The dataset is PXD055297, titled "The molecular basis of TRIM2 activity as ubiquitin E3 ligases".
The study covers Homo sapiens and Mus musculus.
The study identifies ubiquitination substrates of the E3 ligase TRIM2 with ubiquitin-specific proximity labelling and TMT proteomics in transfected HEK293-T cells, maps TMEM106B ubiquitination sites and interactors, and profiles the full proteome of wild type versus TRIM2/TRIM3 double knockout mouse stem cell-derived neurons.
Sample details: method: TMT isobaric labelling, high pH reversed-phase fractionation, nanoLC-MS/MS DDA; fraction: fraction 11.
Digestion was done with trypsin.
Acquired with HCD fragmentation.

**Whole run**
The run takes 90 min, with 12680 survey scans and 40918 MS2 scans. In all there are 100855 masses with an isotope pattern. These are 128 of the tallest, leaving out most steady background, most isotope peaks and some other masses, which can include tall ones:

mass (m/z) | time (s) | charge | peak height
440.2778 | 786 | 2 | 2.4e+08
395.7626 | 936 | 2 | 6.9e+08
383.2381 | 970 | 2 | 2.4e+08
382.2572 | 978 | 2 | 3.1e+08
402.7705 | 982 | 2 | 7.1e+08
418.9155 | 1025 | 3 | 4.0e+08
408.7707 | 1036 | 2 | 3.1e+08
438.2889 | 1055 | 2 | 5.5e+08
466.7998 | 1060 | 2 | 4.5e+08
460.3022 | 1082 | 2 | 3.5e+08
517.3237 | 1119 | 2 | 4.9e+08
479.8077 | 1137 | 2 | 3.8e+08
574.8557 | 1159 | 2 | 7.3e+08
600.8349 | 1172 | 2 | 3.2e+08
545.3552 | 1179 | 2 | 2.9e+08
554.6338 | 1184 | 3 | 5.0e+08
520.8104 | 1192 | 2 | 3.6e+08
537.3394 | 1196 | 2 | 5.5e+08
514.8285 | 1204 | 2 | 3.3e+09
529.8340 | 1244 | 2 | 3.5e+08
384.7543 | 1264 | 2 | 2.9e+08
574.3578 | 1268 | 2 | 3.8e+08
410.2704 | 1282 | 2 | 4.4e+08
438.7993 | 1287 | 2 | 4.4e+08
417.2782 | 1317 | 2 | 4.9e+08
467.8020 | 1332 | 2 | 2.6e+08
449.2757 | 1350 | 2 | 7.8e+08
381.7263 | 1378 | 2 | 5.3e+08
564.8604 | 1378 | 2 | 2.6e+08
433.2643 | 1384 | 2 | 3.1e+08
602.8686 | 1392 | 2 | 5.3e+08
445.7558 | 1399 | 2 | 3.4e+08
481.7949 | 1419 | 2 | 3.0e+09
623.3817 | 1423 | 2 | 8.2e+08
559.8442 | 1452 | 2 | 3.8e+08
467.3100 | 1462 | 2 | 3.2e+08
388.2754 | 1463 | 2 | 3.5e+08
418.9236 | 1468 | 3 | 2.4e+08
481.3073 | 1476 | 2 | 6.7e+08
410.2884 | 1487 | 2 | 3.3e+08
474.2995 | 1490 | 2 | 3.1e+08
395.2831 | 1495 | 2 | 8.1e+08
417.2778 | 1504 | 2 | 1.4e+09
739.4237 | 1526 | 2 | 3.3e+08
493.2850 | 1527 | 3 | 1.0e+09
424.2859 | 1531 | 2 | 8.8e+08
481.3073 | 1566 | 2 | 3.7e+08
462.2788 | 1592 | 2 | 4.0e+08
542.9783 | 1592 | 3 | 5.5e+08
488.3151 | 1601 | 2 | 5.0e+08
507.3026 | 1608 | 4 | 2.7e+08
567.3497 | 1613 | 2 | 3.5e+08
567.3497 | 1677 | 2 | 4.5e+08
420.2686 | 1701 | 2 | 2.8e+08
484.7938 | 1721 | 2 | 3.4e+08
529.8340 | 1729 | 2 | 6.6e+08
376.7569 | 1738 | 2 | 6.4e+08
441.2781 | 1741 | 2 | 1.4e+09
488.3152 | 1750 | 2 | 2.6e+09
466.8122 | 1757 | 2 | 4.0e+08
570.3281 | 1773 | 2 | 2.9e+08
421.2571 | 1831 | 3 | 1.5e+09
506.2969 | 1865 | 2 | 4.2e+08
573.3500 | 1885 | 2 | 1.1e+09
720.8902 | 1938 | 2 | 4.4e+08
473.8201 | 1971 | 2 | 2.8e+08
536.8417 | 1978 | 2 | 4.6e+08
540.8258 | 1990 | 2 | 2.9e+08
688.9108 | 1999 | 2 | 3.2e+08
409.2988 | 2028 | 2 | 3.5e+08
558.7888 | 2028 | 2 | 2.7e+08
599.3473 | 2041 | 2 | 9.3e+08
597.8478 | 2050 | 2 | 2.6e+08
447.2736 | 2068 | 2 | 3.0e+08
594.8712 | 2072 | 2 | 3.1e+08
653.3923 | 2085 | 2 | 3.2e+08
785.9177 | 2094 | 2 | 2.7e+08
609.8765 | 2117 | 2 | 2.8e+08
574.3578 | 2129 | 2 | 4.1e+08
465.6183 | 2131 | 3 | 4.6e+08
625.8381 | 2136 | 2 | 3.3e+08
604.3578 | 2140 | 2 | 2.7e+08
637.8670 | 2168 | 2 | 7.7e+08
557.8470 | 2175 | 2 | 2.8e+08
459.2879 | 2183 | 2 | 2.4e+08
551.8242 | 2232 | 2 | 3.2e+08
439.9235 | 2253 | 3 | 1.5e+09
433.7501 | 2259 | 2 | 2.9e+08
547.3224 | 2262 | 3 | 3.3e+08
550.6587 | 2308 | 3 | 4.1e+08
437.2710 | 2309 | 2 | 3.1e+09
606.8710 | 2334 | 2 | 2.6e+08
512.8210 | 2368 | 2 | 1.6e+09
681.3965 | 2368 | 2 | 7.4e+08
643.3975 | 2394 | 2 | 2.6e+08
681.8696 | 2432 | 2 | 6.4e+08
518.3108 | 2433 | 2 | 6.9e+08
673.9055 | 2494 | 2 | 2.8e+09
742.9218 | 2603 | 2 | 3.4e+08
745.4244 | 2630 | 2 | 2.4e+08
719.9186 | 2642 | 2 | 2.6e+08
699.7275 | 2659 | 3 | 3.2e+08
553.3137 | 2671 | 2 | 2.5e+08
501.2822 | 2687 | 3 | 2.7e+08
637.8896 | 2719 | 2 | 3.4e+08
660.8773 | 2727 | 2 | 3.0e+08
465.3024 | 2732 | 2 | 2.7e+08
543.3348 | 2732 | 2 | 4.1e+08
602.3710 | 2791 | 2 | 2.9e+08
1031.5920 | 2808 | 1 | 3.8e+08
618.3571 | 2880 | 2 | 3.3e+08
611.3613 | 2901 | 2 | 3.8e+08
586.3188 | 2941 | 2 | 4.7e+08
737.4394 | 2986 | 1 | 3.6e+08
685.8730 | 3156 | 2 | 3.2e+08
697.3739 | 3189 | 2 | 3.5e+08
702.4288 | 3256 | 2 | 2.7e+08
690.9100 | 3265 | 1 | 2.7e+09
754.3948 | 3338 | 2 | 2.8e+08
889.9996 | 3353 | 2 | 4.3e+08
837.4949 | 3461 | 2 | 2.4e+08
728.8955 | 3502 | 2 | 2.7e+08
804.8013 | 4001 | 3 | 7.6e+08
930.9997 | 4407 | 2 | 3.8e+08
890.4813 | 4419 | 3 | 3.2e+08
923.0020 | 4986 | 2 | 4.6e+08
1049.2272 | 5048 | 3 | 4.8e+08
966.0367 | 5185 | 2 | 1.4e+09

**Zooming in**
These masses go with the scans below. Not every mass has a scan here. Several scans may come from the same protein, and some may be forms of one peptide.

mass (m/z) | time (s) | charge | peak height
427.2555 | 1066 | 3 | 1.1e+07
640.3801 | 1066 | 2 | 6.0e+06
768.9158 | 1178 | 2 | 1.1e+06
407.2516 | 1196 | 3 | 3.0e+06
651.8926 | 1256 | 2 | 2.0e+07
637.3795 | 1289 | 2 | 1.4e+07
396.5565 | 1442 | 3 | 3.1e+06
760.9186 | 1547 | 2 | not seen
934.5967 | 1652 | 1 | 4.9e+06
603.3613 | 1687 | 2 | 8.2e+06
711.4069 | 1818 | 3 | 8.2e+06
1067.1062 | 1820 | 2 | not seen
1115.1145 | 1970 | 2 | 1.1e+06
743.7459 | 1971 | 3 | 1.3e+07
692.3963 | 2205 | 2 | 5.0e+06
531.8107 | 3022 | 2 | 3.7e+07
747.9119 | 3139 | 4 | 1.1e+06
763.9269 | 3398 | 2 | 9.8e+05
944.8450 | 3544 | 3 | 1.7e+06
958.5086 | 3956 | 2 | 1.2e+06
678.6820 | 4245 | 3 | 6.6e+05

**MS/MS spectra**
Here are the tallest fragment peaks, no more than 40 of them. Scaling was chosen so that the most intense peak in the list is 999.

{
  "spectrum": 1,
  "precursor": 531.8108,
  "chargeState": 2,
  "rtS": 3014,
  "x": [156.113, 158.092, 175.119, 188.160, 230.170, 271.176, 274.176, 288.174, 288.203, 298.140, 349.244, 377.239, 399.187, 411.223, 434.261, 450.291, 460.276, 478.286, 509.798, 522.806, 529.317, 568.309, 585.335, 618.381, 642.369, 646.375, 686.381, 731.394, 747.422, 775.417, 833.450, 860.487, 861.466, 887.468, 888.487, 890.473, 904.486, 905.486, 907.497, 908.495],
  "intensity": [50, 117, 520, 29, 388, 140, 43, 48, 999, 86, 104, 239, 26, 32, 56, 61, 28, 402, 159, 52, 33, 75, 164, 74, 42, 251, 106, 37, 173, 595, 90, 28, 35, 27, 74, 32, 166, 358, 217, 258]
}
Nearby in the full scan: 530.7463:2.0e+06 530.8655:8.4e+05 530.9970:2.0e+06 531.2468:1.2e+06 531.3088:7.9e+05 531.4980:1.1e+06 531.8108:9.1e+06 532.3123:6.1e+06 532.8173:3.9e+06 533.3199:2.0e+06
Annotation: [(288.20, "y(2)"), (775.42, "b(5)"), (175.12, "y(1)"), (478.29, "b(2)"), (230.17, "whole tag"), (646.38, "b(4)"), (377.24, "b(1)"), (747.42, "a(5)"), (585.34, "y(5)"), (271.18, "y(2)-NH3"), (158.09, "y(1)-NH3"), (686.38, "y(6)"), (349.24, "a(1)"), (298.14, "internal PAE"), (568.31, "y(5)-NH3"), (618.38, "a(4)"), (450.29, "a(2)"), (522.81, "precursor-H2O++"), (411.22, "internal PAEL"), (460.28, "b(2)-H2O"), (399.19, "internal TPAE")]
Peptide call: (+229.16)-FTPAELR (confidence 98%)
Protein: Membrane-associated progesterone receptor component 1 (Pgrmc1, O55022)

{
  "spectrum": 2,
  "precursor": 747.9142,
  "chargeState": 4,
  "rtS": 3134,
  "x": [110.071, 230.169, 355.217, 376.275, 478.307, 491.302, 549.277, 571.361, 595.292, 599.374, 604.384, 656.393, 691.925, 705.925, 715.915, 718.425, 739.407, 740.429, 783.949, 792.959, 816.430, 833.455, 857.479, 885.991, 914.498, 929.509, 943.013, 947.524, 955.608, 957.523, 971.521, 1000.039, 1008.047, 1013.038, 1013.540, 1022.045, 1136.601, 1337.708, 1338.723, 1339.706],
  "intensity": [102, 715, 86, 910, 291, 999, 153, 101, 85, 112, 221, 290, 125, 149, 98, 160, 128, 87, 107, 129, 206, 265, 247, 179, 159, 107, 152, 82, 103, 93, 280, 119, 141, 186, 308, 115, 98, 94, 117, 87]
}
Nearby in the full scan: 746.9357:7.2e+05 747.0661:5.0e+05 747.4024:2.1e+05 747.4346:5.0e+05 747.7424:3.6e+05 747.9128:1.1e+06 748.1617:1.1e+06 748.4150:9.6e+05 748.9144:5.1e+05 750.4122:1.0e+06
Annotation: [(491.30, "y(2)"), (376.28, "y(1)"), (230.17, "whole tag"), (1013.54, "b(16)-NH3++"), (478.31, "b(4)++"), (656.39, "b(7)++"), (971.52, "b(15)++"), (833.46, "y(5)"), (857.48, "b(11)++"), (604.38, "y(3)"), (816.43, "y(5)-NH3"), (1013.04, "b(16)-H2O++"), (885.99, "b(12)++"), (718.43, "y(4)"), (914.50, "b(13)++"), (943.01, "b(14)++"), (705.93, "b(8)++"), (792.96, "b(10)++"), (1022.05, "b(16)++"), (599.37, "b(6)++"), (929.51, "y(6)-NH3"), (783.95, "b(10)-H2O++"), (955.61, "b(4)")]
Peptide call: (+229.16)-RK(+229.16)PDLENVSSEGGGGTLDNLDK(+229.16) (confidence 99%)
Protein: Telomere-associated protein RIF1 (Rif1, Q6PR54)

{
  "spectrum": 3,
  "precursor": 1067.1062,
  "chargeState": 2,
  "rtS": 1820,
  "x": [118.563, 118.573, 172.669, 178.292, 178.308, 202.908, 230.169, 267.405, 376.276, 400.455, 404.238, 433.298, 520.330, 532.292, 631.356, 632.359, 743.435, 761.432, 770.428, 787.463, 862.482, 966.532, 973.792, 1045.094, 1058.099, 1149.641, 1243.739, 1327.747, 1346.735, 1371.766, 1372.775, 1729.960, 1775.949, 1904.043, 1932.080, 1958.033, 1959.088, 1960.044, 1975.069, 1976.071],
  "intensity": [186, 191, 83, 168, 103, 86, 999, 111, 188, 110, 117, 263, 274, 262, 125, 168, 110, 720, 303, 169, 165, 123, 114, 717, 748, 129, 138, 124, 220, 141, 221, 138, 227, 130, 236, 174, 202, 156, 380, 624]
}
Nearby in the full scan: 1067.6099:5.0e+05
Annotation: [(230.17, "whole tag"), (1058.10, "precursor-NH3++"), (761.43, "y(6)"), (770.43, "b(5)-NH3"), (520.33, "y(3)"), (433.30, "y(2)"), (532.29, "b(3)"), (1372.78, "b(11) isotope"), (376.28, "y(1)"), (787.46, "b(5)"), (632.36, "b(4) isotope"), (862.48, "y(7)"), (1371.77, "b(11)"), (1149.64, "y(10)"), (631.36, "b(4)"), (1327.75, "y(12)-H2O"), (404.24, "b(2)"), (743.44, "y(6)-H2O")]
Peptide call: (+229.16)-SSQVRPVSTVTPGSSGK(+229.16) with an M+1 precursor (confidence 99%)
Protein: Treacle protein (Tcof1, O08784)

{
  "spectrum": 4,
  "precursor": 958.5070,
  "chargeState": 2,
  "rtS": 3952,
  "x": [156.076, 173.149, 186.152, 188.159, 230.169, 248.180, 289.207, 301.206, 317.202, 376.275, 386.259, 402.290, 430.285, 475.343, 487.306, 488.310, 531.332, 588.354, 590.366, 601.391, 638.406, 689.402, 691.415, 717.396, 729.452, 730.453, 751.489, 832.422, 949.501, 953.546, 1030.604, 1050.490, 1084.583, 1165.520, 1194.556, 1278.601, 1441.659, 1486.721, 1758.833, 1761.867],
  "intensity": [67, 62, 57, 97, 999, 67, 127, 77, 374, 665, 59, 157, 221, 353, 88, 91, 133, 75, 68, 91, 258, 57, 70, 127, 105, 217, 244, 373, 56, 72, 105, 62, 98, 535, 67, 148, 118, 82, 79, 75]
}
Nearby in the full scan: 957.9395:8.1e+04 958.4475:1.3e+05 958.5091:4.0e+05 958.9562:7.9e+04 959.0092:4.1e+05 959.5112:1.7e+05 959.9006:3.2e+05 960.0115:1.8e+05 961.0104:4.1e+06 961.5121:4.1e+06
Annotation: [(230.17, "whole tag"), (376.28, "y(1)"), (1165.52, "b(9)"), (317.20, "b(1)"), (832.42, "b(6)"), (475.34, "y(2)"), (638.41, "y(3)"), (751.49, "y(4)"), (430.29, "b(2)"), (402.29, "a(2)"), (1278.60, "b(10)"), (531.33, "b(3)"), (717.40, "b(5)"), (289.21, "a(1)"), (1441.66, "b(11)"), (1084.58, "y(7)"), (1486.72, "y(11)"), (588.35, "b(4)"), (953.55, "y(6)"), (1050.49, "b(8)"), (689.40, "a(5)"), (949.50, "precursor-H2O++")]
Peptide call: (+229.16)-SITGEDMSDIYVK(+229.16) (confidence 99%)
Protein: Myoferlin (Myof, Q69ZN7)

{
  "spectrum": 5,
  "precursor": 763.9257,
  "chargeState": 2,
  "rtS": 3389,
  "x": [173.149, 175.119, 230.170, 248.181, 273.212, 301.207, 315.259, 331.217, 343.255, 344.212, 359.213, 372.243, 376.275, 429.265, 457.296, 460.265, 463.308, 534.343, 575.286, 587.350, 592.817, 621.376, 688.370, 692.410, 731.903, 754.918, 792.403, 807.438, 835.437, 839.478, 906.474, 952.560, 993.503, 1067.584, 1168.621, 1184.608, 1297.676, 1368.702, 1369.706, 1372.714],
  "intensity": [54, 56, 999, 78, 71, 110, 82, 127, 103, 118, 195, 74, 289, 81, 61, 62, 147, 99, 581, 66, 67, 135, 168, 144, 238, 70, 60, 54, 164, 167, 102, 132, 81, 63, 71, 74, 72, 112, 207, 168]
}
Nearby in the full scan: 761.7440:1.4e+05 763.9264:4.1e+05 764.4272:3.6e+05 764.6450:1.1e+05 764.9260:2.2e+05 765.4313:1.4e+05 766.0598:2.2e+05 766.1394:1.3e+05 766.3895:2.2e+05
Annotation: [(230.17, "whole tag"), (575.29, "b(3)"), (376.28, "y(1)"), (359.21, "b(1)"), (688.37, "b(4)"), (839.48, "y(6)"), (835.44, "b(5)"), (463.31, "y(2)"), (692.41, "y(5)"), (621.38, "y(4)"), (952.56, "y(7)"), (331.22, "a(1)"), (906.47, "b(6)"), (534.34, "y(3)"), (993.50, "b(7)"), (1168.62, "y(9)"), (754.92, "precursor-H2O++"), (1067.58, "y(8)"), (460.27, "b(2)"), (807.44, "a(5)")]
Peptide call: (+229.16)-ETDIFASASK(+229.16) (confidence 99%)
Protein: a variant or close relative of Telomere-associated protein RIF1 (Rif1, Q6PR54)

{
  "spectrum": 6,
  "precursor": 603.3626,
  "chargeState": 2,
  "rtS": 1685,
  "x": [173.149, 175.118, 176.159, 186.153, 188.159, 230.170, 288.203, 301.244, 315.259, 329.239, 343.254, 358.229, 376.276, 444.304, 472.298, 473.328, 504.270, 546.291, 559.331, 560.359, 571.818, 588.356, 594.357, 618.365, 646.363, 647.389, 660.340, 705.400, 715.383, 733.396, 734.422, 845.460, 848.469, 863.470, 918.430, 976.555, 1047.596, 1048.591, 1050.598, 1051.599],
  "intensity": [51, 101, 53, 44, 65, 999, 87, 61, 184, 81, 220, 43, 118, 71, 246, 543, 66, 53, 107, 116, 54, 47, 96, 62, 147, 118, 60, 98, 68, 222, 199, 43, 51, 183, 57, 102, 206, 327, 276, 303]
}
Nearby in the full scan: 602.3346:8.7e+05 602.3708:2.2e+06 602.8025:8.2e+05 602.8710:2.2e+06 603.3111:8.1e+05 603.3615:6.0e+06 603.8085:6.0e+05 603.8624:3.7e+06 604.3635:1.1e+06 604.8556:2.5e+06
Annotation: [(230.17, "whole tag"), (473.33, "y(2)"), (472.30, "b(2)"), (733.40, "b(5)"), (343.25, "b(1)"), (734.42, "y(5)"), (315.26, "a(1)"), (863.47, "y(6)"), (646.36, "b(4)"), (647.39, "y(4)"), (376.28, "y(1)"), (560.36, "y(3)"), (559.33, "b(3)"), (705.40, "a(5)"), (594.36, "precursor-H2O++"), (444.30, "a(2)"), (715.38, "b(5)-H2O"), (618.37, "a(4)"), (845.46, "y(6)-H2O")]
Peptide call: (+229.16)-LESSSPK(+229.16) (confidence 95%)
Protein: Telomere-associated protein RIF1 (Rif1, Q6PR54)

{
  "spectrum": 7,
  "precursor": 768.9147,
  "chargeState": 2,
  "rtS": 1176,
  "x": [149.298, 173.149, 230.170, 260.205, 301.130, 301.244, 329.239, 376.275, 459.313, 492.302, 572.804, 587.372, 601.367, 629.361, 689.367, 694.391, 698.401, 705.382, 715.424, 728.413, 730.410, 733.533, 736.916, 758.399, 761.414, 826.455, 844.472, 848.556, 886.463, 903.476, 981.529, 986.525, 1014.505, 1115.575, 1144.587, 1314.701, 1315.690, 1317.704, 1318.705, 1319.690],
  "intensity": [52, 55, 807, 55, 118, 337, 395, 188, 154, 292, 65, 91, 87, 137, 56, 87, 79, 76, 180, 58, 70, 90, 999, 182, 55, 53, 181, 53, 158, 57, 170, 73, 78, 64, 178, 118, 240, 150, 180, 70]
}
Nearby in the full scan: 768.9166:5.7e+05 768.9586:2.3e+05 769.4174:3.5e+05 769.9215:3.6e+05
Annotation: [(736.92, "precursor-CH4SO++"), (230.17, "whole tag"), (329.24, "b(1)"), (301.24, "a(1)"), (492.30, "b(2)"), (376.28, "y(1)"), (758.40, "b(4)"), (844.47, "y(5)-CH4SO"), (1144.59, "y(7)-CH4SO"), (981.53, "y(6)-CH4SO"), (886.46, "b(5)"), (459.31, "y(2)-CH4SO"), (629.36, "b(3)"), (587.37, "y(3)-CH4SO"), (601.37, "a(3)"), (730.41, "a(4)"), (761.41, "y(4)-H2O")]
Peptide call: (+229.16)-VYHEQQM(+15.99)K(+229.16) (confidence 99%)
Protein: Telomere-associated protein RIF1 (Rif1, Q6PR54)

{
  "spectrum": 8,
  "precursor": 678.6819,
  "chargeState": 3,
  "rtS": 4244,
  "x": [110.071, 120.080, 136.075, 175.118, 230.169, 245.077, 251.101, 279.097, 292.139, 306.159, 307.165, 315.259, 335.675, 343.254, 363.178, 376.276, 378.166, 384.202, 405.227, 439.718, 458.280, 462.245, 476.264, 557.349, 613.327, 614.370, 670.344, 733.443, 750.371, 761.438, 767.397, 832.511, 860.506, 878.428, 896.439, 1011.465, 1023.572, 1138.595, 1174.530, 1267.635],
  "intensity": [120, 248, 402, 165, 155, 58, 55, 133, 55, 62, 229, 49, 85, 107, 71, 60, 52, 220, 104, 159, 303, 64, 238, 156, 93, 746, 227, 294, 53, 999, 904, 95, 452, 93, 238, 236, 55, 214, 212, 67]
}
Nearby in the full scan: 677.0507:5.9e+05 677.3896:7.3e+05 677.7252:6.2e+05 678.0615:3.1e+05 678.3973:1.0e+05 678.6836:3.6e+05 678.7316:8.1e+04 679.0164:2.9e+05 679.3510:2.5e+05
Annotation: [(761.44, "b(5)"), (767.40, "y(7)"), (614.37, "b(4)"), (860.51, "b(6)"), (136.08, "immonium Y"), (458.28, "b(2)"), (733.44, "a(5)"), (120.08, "immonium F"), (476.26, "y(4)"), (896.44, "y(8)"), (1011.47, "y(9)"), (307.17, "y(5)++"), (670.34, "y(6)"), (384.20, "y(7)++"), (1138.60, "b(8)"), (1174.53, "y(10)"), (175.12, "y(1)"), (439.72, "y(8)-H2O++"), (557.35, "b(3)"), (230.17, "whole tag"), (279.10, "internal YD"), (110.07, "immonium H"), (343.25, "b(1)"), (405.23, "y(3)"), (832.51, "a(6)"), (613.33, "y(5)"), (878.43, "y(8)-H2O"), (335.68, "y(6)++"), (363.18, "internal PGHA"), (1267.64, "b(9)"), (462.25, "internal PGHAV"), (306.16, "y(2)"), (245.08, "internal DE"), (251.10, "internal YD-CO"), (292.14, "internal PGH"), (1023.57, "b(7)"), (750.37, "y(7)-NH3"), (378.17, "internal VYD"), (315.26, "a(1)")]
Peptide call: (+229.16)-IDVGFVYDEPGHAVMR (confidence 99%)
Protein: Myoferlin (Myof, Q69ZN7)

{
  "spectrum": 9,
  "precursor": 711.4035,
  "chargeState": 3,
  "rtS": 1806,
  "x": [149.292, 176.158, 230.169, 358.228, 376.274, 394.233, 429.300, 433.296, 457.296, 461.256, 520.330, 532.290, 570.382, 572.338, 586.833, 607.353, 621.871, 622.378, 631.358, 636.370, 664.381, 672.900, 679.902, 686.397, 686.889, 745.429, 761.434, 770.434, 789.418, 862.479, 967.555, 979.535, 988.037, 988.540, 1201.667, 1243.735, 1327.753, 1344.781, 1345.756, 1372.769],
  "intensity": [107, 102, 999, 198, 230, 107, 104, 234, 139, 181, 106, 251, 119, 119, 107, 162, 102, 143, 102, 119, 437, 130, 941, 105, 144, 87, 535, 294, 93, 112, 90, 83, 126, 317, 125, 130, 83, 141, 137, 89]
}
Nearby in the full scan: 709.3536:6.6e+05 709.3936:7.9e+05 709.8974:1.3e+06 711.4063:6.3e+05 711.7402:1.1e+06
Annotation: [(230.17, "whole tag"), (761.43, "y(6)"), (664.38, "y(5)"), (770.43, "b(5)-NH3"), (532.29, "b(3)"), (433.30, "y(2)"), (376.27, "y(1)"), (607.35, "y(4)"), (1345.76, "y(12)"), (862.48, "y(7)"), (394.23, "b(5)++"), (520.33, "y(3)"), (686.40, "b(11)++"), (631.36, "b(4)"), (1327.75, "y(12)-H2O")]
Peptide call: (+229.16)-SSQVRPVSTVTPGSSGK(+229.16) (confidence 90%)
Protein: Treacle protein (Tcof1, O08784)

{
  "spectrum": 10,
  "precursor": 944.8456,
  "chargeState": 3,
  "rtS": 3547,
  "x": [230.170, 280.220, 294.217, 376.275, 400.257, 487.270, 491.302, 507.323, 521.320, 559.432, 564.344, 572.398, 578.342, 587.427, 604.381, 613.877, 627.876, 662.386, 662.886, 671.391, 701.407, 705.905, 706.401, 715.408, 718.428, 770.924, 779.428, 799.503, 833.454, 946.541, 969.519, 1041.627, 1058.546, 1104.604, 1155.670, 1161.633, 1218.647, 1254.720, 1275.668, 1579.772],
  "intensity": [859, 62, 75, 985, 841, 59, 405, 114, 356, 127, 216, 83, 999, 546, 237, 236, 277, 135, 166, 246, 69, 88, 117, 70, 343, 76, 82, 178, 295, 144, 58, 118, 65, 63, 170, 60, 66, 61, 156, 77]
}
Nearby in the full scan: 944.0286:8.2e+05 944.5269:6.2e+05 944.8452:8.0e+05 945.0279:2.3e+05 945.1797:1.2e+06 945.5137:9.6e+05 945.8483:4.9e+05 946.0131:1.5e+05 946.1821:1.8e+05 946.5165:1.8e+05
Compared with scan 2, this peptide measures about 156.11 Da lighter. The peaks in common include scan 2's y(1), y(2), y(3), y(4) and y(5). Shifted by that mass, divided by the ion's charge: that scan's b(4) to 799.50 (b(3) here), b(4)++ to 400.26 (b(3)++ here), b(6)++ to 521.32 (b(5)++ here), b(7)++ to 578.34 (b(6)++ here), b(8)++ to 627.88 (b(7)++ here).
Annotation: [(578.34, "b(6)++"), (376.28, "y(1)"), (230.17, "whole tag"), (400.26, "b(3)++"), (587.43, "b(1)"), (491.30, "y(2)"), (521.32, "b(5)++"), (718.43, "y(4)"), (833.45, "y(5)"), (627.88, "b(7)++"), (671.39, "b(8)++"), (604.38, "y(3)"), (799.50, "b(3)"), (1155.67, "b(6)"), (662.89, "b(8)-H2O++ isotope"), (1275.67, "y(11)"), (946.54, "y(6)"), (662.39, "b(8)-H2O++"), (559.43, "a(1)"), (1041.63, "b(5)"), (706.40, "b(9)-H2O++ isotope"), (705.91, "b(9)-H2O++"), (779.43, "b(10)++"), (294.22, "b(1)++"), (701.41, "y(4)-NH3"), (1218.65, "y(10)"), (1104.60, "y(8)"), (1161.63, "y(9)")]
Peptide call: (+229.16)-K(+229.16)PDLENVSSEGGGGTLDNLDK(+229.16) (confidence 99%)
Protein: Telomere-associated protein RIF1 (Rif1, Q6PR54)

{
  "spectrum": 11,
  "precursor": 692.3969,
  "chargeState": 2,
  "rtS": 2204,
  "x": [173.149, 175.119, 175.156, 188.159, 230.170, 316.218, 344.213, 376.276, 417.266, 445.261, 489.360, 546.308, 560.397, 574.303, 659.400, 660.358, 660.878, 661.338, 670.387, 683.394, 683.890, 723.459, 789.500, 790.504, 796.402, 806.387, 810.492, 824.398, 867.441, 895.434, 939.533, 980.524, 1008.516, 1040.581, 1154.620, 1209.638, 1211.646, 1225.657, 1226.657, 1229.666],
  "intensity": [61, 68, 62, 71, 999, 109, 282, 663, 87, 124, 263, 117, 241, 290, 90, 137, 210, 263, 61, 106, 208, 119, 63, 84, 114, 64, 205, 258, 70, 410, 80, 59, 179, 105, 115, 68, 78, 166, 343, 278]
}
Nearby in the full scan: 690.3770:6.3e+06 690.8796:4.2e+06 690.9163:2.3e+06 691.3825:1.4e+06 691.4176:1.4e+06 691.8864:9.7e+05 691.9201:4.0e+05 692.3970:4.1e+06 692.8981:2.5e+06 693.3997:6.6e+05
Annotation: [(230.17, "whole tag"), (376.28, "y(1)"), (895.43, "b(6)"), (574.30, "b(3)"), (344.21, "b(1)"), (489.36, "y(2)"), (661.34, "b(4)"), (824.40, "b(5)"), (560.40, "y(3)"), (683.89, "precursor-NH3++"), (810.49, "y(5)"), (1008.52, "b(7)"), (445.26, "b(2)"), (723.46, "y(4)"), (546.31, "a(3)"), (796.40, "a(5)"), (316.22, "a(1)"), (683.39, "precursor-H2O++"), (1040.58, "y(7)"), (417.27, "a(2)"), (939.53, "y(6)"), (867.44, "a(6)"), (806.39, "b(5)-H2O"), (980.52, "a(7)")]
Peptide call: (+229.16)-NTESYAIK(+229.16) (confidence 99%)
Protein: Telomere-associated protein RIF1 (Rif1, Q6PR54)

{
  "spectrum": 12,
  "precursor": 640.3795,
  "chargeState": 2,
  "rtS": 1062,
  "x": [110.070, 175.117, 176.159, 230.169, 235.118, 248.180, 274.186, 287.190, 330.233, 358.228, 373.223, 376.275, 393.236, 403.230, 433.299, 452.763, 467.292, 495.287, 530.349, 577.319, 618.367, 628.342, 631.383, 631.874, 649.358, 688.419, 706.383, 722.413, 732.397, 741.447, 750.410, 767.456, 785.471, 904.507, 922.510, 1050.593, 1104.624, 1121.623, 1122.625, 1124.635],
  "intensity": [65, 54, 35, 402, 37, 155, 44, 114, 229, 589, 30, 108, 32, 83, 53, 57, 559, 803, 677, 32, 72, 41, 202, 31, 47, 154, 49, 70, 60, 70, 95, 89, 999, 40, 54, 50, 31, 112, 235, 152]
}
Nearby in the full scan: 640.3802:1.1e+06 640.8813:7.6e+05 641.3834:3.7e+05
Annotation: [(785.47, "y(6)"), (495.29, "b(3)"), (530.35, "y(3)"), (358.23, "b(2)"), (467.29, "a(3)"), (230.17, "whole tag"), (330.23, "a(2)"), (688.42, "y(5)"), (287.19, "b(1)"), (376.28, "y(1)"), (750.41, "b(6)"), (767.46, "y(6)-H2O"), (722.41, "a(6)"), (110.07, "immonium H"), (732.40, "b(6)-H2O"), (452.76, "y(7)-H2O++"), (433.30, "y(2)"), (649.36, "b(5)"), (235.12, "internal HP"), (393.24, "y(6)++")]
Peptide call: (+229.16)-GAHPGTPGK(+229.16) (confidence 99%)
Protein: Treacle protein (Tcof1, O08784)

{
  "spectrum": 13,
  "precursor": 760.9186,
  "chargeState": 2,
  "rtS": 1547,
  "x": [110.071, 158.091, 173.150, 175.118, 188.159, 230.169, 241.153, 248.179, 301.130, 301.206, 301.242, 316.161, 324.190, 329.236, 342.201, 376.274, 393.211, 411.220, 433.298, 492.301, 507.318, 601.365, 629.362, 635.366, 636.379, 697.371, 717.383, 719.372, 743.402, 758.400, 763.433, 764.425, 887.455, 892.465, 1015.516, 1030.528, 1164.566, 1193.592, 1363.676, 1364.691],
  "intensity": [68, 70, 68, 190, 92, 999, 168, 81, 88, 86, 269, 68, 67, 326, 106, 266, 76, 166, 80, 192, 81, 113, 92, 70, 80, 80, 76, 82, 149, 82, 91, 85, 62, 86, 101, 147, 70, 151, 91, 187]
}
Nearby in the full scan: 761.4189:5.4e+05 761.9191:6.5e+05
Relative to scan 7, the neutral mass is about 15.99 Da lighter. The peaks in common include scan 7's b(1), b(2), b(3), b(4) and y(1).
Annotation: [(230.17, "whole tag"), (329.24, "b(1)"), (301.24, "a(1)"), (376.27, "y(1)"), (492.30, "b(2)"), (601.37, "a(3)"), (629.36, "b(3)"), (763.43, "y(4)"), (892.47, "y(5)"), (758.40, "b(4)"), (507.32, "y(2)"), (635.37, "y(3)"), (110.07, "immonium H")]
Peptide call: (+229.16)-VYHEQQMK(+229.16) (confidence 99%)
Protein: Telomere-associated protein RIF1 (Rif1, Q6PR54)

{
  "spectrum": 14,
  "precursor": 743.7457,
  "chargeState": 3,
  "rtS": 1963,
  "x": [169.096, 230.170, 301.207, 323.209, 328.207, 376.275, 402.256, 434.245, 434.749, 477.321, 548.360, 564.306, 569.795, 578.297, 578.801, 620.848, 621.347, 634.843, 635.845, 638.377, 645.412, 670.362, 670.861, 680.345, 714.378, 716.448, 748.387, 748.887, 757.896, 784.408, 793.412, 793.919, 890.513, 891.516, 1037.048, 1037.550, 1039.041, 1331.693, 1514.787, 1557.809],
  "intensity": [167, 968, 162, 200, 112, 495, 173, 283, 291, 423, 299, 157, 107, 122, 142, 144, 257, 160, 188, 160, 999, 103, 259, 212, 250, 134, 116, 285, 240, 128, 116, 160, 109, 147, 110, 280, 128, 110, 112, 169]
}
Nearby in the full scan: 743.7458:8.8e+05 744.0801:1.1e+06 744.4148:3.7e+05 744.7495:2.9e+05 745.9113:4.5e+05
Annotation: [(645.41, "y(4)"), (230.17, "whole tag"), (376.28, "y(1)"), (477.32, "y(2)"), (548.36, "y(3)"), (434.75, "b(6)++ isotope"), (434.25, "b(6)++"), (323.21, "y(4)++"), (402.26, "b(2)"), (169.10, "internal AP"), (301.21, "b(1)"), (634.84, "b(10)++"), (638.38, "b(4)-NH3"), (578.80, "b(9)++ isotope"), (716.45, "y(5)"), (578.30, "b(9)++"), (748.39, "b(13)-H2O++"), (328.21, "b(4)++"), (890.51, "y(7)"), (670.36, "b(11)++")]
Peptide call: (+229.16)-ATPRPDSNSLASSAPATK(+229.16) (confidence 99%)
Protein: Treacle protein (Tcof1, O08784)

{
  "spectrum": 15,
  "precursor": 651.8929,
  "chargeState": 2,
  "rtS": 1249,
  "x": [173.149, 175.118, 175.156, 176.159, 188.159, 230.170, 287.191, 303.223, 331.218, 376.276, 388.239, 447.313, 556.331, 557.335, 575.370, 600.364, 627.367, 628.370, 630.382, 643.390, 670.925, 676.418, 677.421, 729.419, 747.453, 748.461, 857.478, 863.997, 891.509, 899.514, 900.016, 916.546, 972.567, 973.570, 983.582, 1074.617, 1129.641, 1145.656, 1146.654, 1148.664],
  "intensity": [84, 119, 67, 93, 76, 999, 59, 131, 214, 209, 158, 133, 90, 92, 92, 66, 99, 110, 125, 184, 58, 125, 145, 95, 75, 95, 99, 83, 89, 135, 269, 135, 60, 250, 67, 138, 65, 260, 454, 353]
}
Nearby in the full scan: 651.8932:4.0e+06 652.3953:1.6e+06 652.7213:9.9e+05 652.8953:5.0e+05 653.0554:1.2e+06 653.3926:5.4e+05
Annotation: [(230.17, "whole tag"), (331.22, "b(1)"), (376.28, "y(1)"), (388.24, "b(2)"), (447.31, "y(2)"), (303.22, "a(1)"), (676.42, "y(4)"), (627.37, "b(5)"), (575.37, "y(3)"), (556.33, "b(4)"), (747.45, "y(5)"), (972.57, "y(8)")]
Peptide call: (+229.16)-TGPAATQAK(+229.16) (confidence 99%)
Protein: Treacle protein (Tcof1, O08784)

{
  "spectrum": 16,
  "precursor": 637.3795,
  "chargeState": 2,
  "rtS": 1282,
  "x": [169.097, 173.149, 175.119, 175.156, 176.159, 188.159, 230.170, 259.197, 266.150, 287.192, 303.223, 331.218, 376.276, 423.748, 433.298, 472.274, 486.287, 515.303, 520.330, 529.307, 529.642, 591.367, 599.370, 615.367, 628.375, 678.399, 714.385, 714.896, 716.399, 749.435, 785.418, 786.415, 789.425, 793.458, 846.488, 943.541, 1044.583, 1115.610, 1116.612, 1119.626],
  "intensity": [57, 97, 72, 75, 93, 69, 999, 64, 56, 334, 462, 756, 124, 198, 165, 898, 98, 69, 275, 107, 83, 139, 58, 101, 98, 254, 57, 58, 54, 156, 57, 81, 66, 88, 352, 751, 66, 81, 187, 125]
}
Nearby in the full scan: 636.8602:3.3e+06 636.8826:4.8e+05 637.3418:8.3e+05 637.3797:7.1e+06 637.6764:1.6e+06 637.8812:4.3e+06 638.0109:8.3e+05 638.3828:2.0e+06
Annotation: [(230.17, "whole tag"), (472.27, "y(8)++"), (331.22, "b(1)"), (943.54, "y(8)"), (303.22, "a(1)"), (846.49, "y(7)"), (520.33, "y(3)"), (678.40, "y(5)"), (423.75, "y(7)++"), (433.30, "y(2)"), (749.44, "y(6)"), (591.37, "y(4)"), (376.28, "y(1)"), (628.38, "precursor-H2O++"), (169.10, "internal PA"), (266.15, "internal PPA")]
Peptide call: (+229.16)-TPPASASGK(+229.16) (confidence 99%)
Protein: Treacle protein (Tcof1, O08784)

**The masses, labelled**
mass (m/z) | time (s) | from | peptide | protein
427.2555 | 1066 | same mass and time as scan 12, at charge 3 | (+229.16)-GAHPGTPGK(+229.16) | Tcof1
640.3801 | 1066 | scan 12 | (+229.16)-GAHPGTPGK(+229.16) | Tcof1
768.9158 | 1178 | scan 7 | (+229.16)-VYHEQQM(+15.99)K(+229.16) | Rif1
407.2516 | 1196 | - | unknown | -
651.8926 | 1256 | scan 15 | (+229.16)-TGPAATQAK(+229.16) | Tcof1
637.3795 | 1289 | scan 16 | (+229.16)-TPPASASGK(+229.16) | Tcof1
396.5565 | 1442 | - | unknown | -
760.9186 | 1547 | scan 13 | (+229.16)-VYHEQQMK(+229.16) | Rif1
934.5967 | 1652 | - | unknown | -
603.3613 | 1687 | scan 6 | (+229.16)-LESSSPK(+229.16) | Rif1
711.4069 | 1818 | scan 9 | (+229.16)-SSQVRPVSTVTPGSSGK(+229.16) | Tcof1
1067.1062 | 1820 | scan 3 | (+229.16)-SSQVRPVSTVTPGSSGK(+229.16) with an M+1 precursor | Tcof1
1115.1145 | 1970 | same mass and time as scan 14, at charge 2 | (+229.16)-ATPRPDSNSLASSAPATK(+229.16) | Tcof1
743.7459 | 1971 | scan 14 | (+229.16)-ATPRPDSNSLASSAPATK(+229.16) | Tcof1
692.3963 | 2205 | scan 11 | (+229.16)-NTESYAIK(+229.16) | Rif1
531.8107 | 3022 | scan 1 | (+229.16)-FTPAELR | Pgrmc1
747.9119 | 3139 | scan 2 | (+229.16)-RK(+229.16)PDLENVSSEGGGGTLDNLDK(+229.16) | Rif1
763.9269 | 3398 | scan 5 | (+229.16)-ETDIFASASK(+229.16) | a variant or close relative of Rif1
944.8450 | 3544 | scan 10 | (+229.16)-K(+229.16)PDLENVSSEGGGGTLDNLDK(+229.16) | Rif1
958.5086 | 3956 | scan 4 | (+229.16)-SITGEDMSDIYVK(+229.16) | Myof
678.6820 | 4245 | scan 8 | (+229.16)-IDVGFVYDEPGHAVMR | Myof

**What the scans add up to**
- Scans 2, 5, 6, 7, 10, 11 and 13: 6 peptides of Telomere-associated protein RIF1 (Rif1, Q6PR54) or of its close relatives.
- Scans 3, 9, 12, 14, 15 and 16: 5 peptides of Treacle protein (Tcof1, O08784). These scans cover residues 328-336, 443-459, 699-707, 798-806 and 1065-1082 of its 1320 residues.
- Scans 4 and 8: 2 peptides of Myoferlin (Myof, Q69ZN7). These scans cover residues 282-297 and 1793-1805 of its 2048 residues.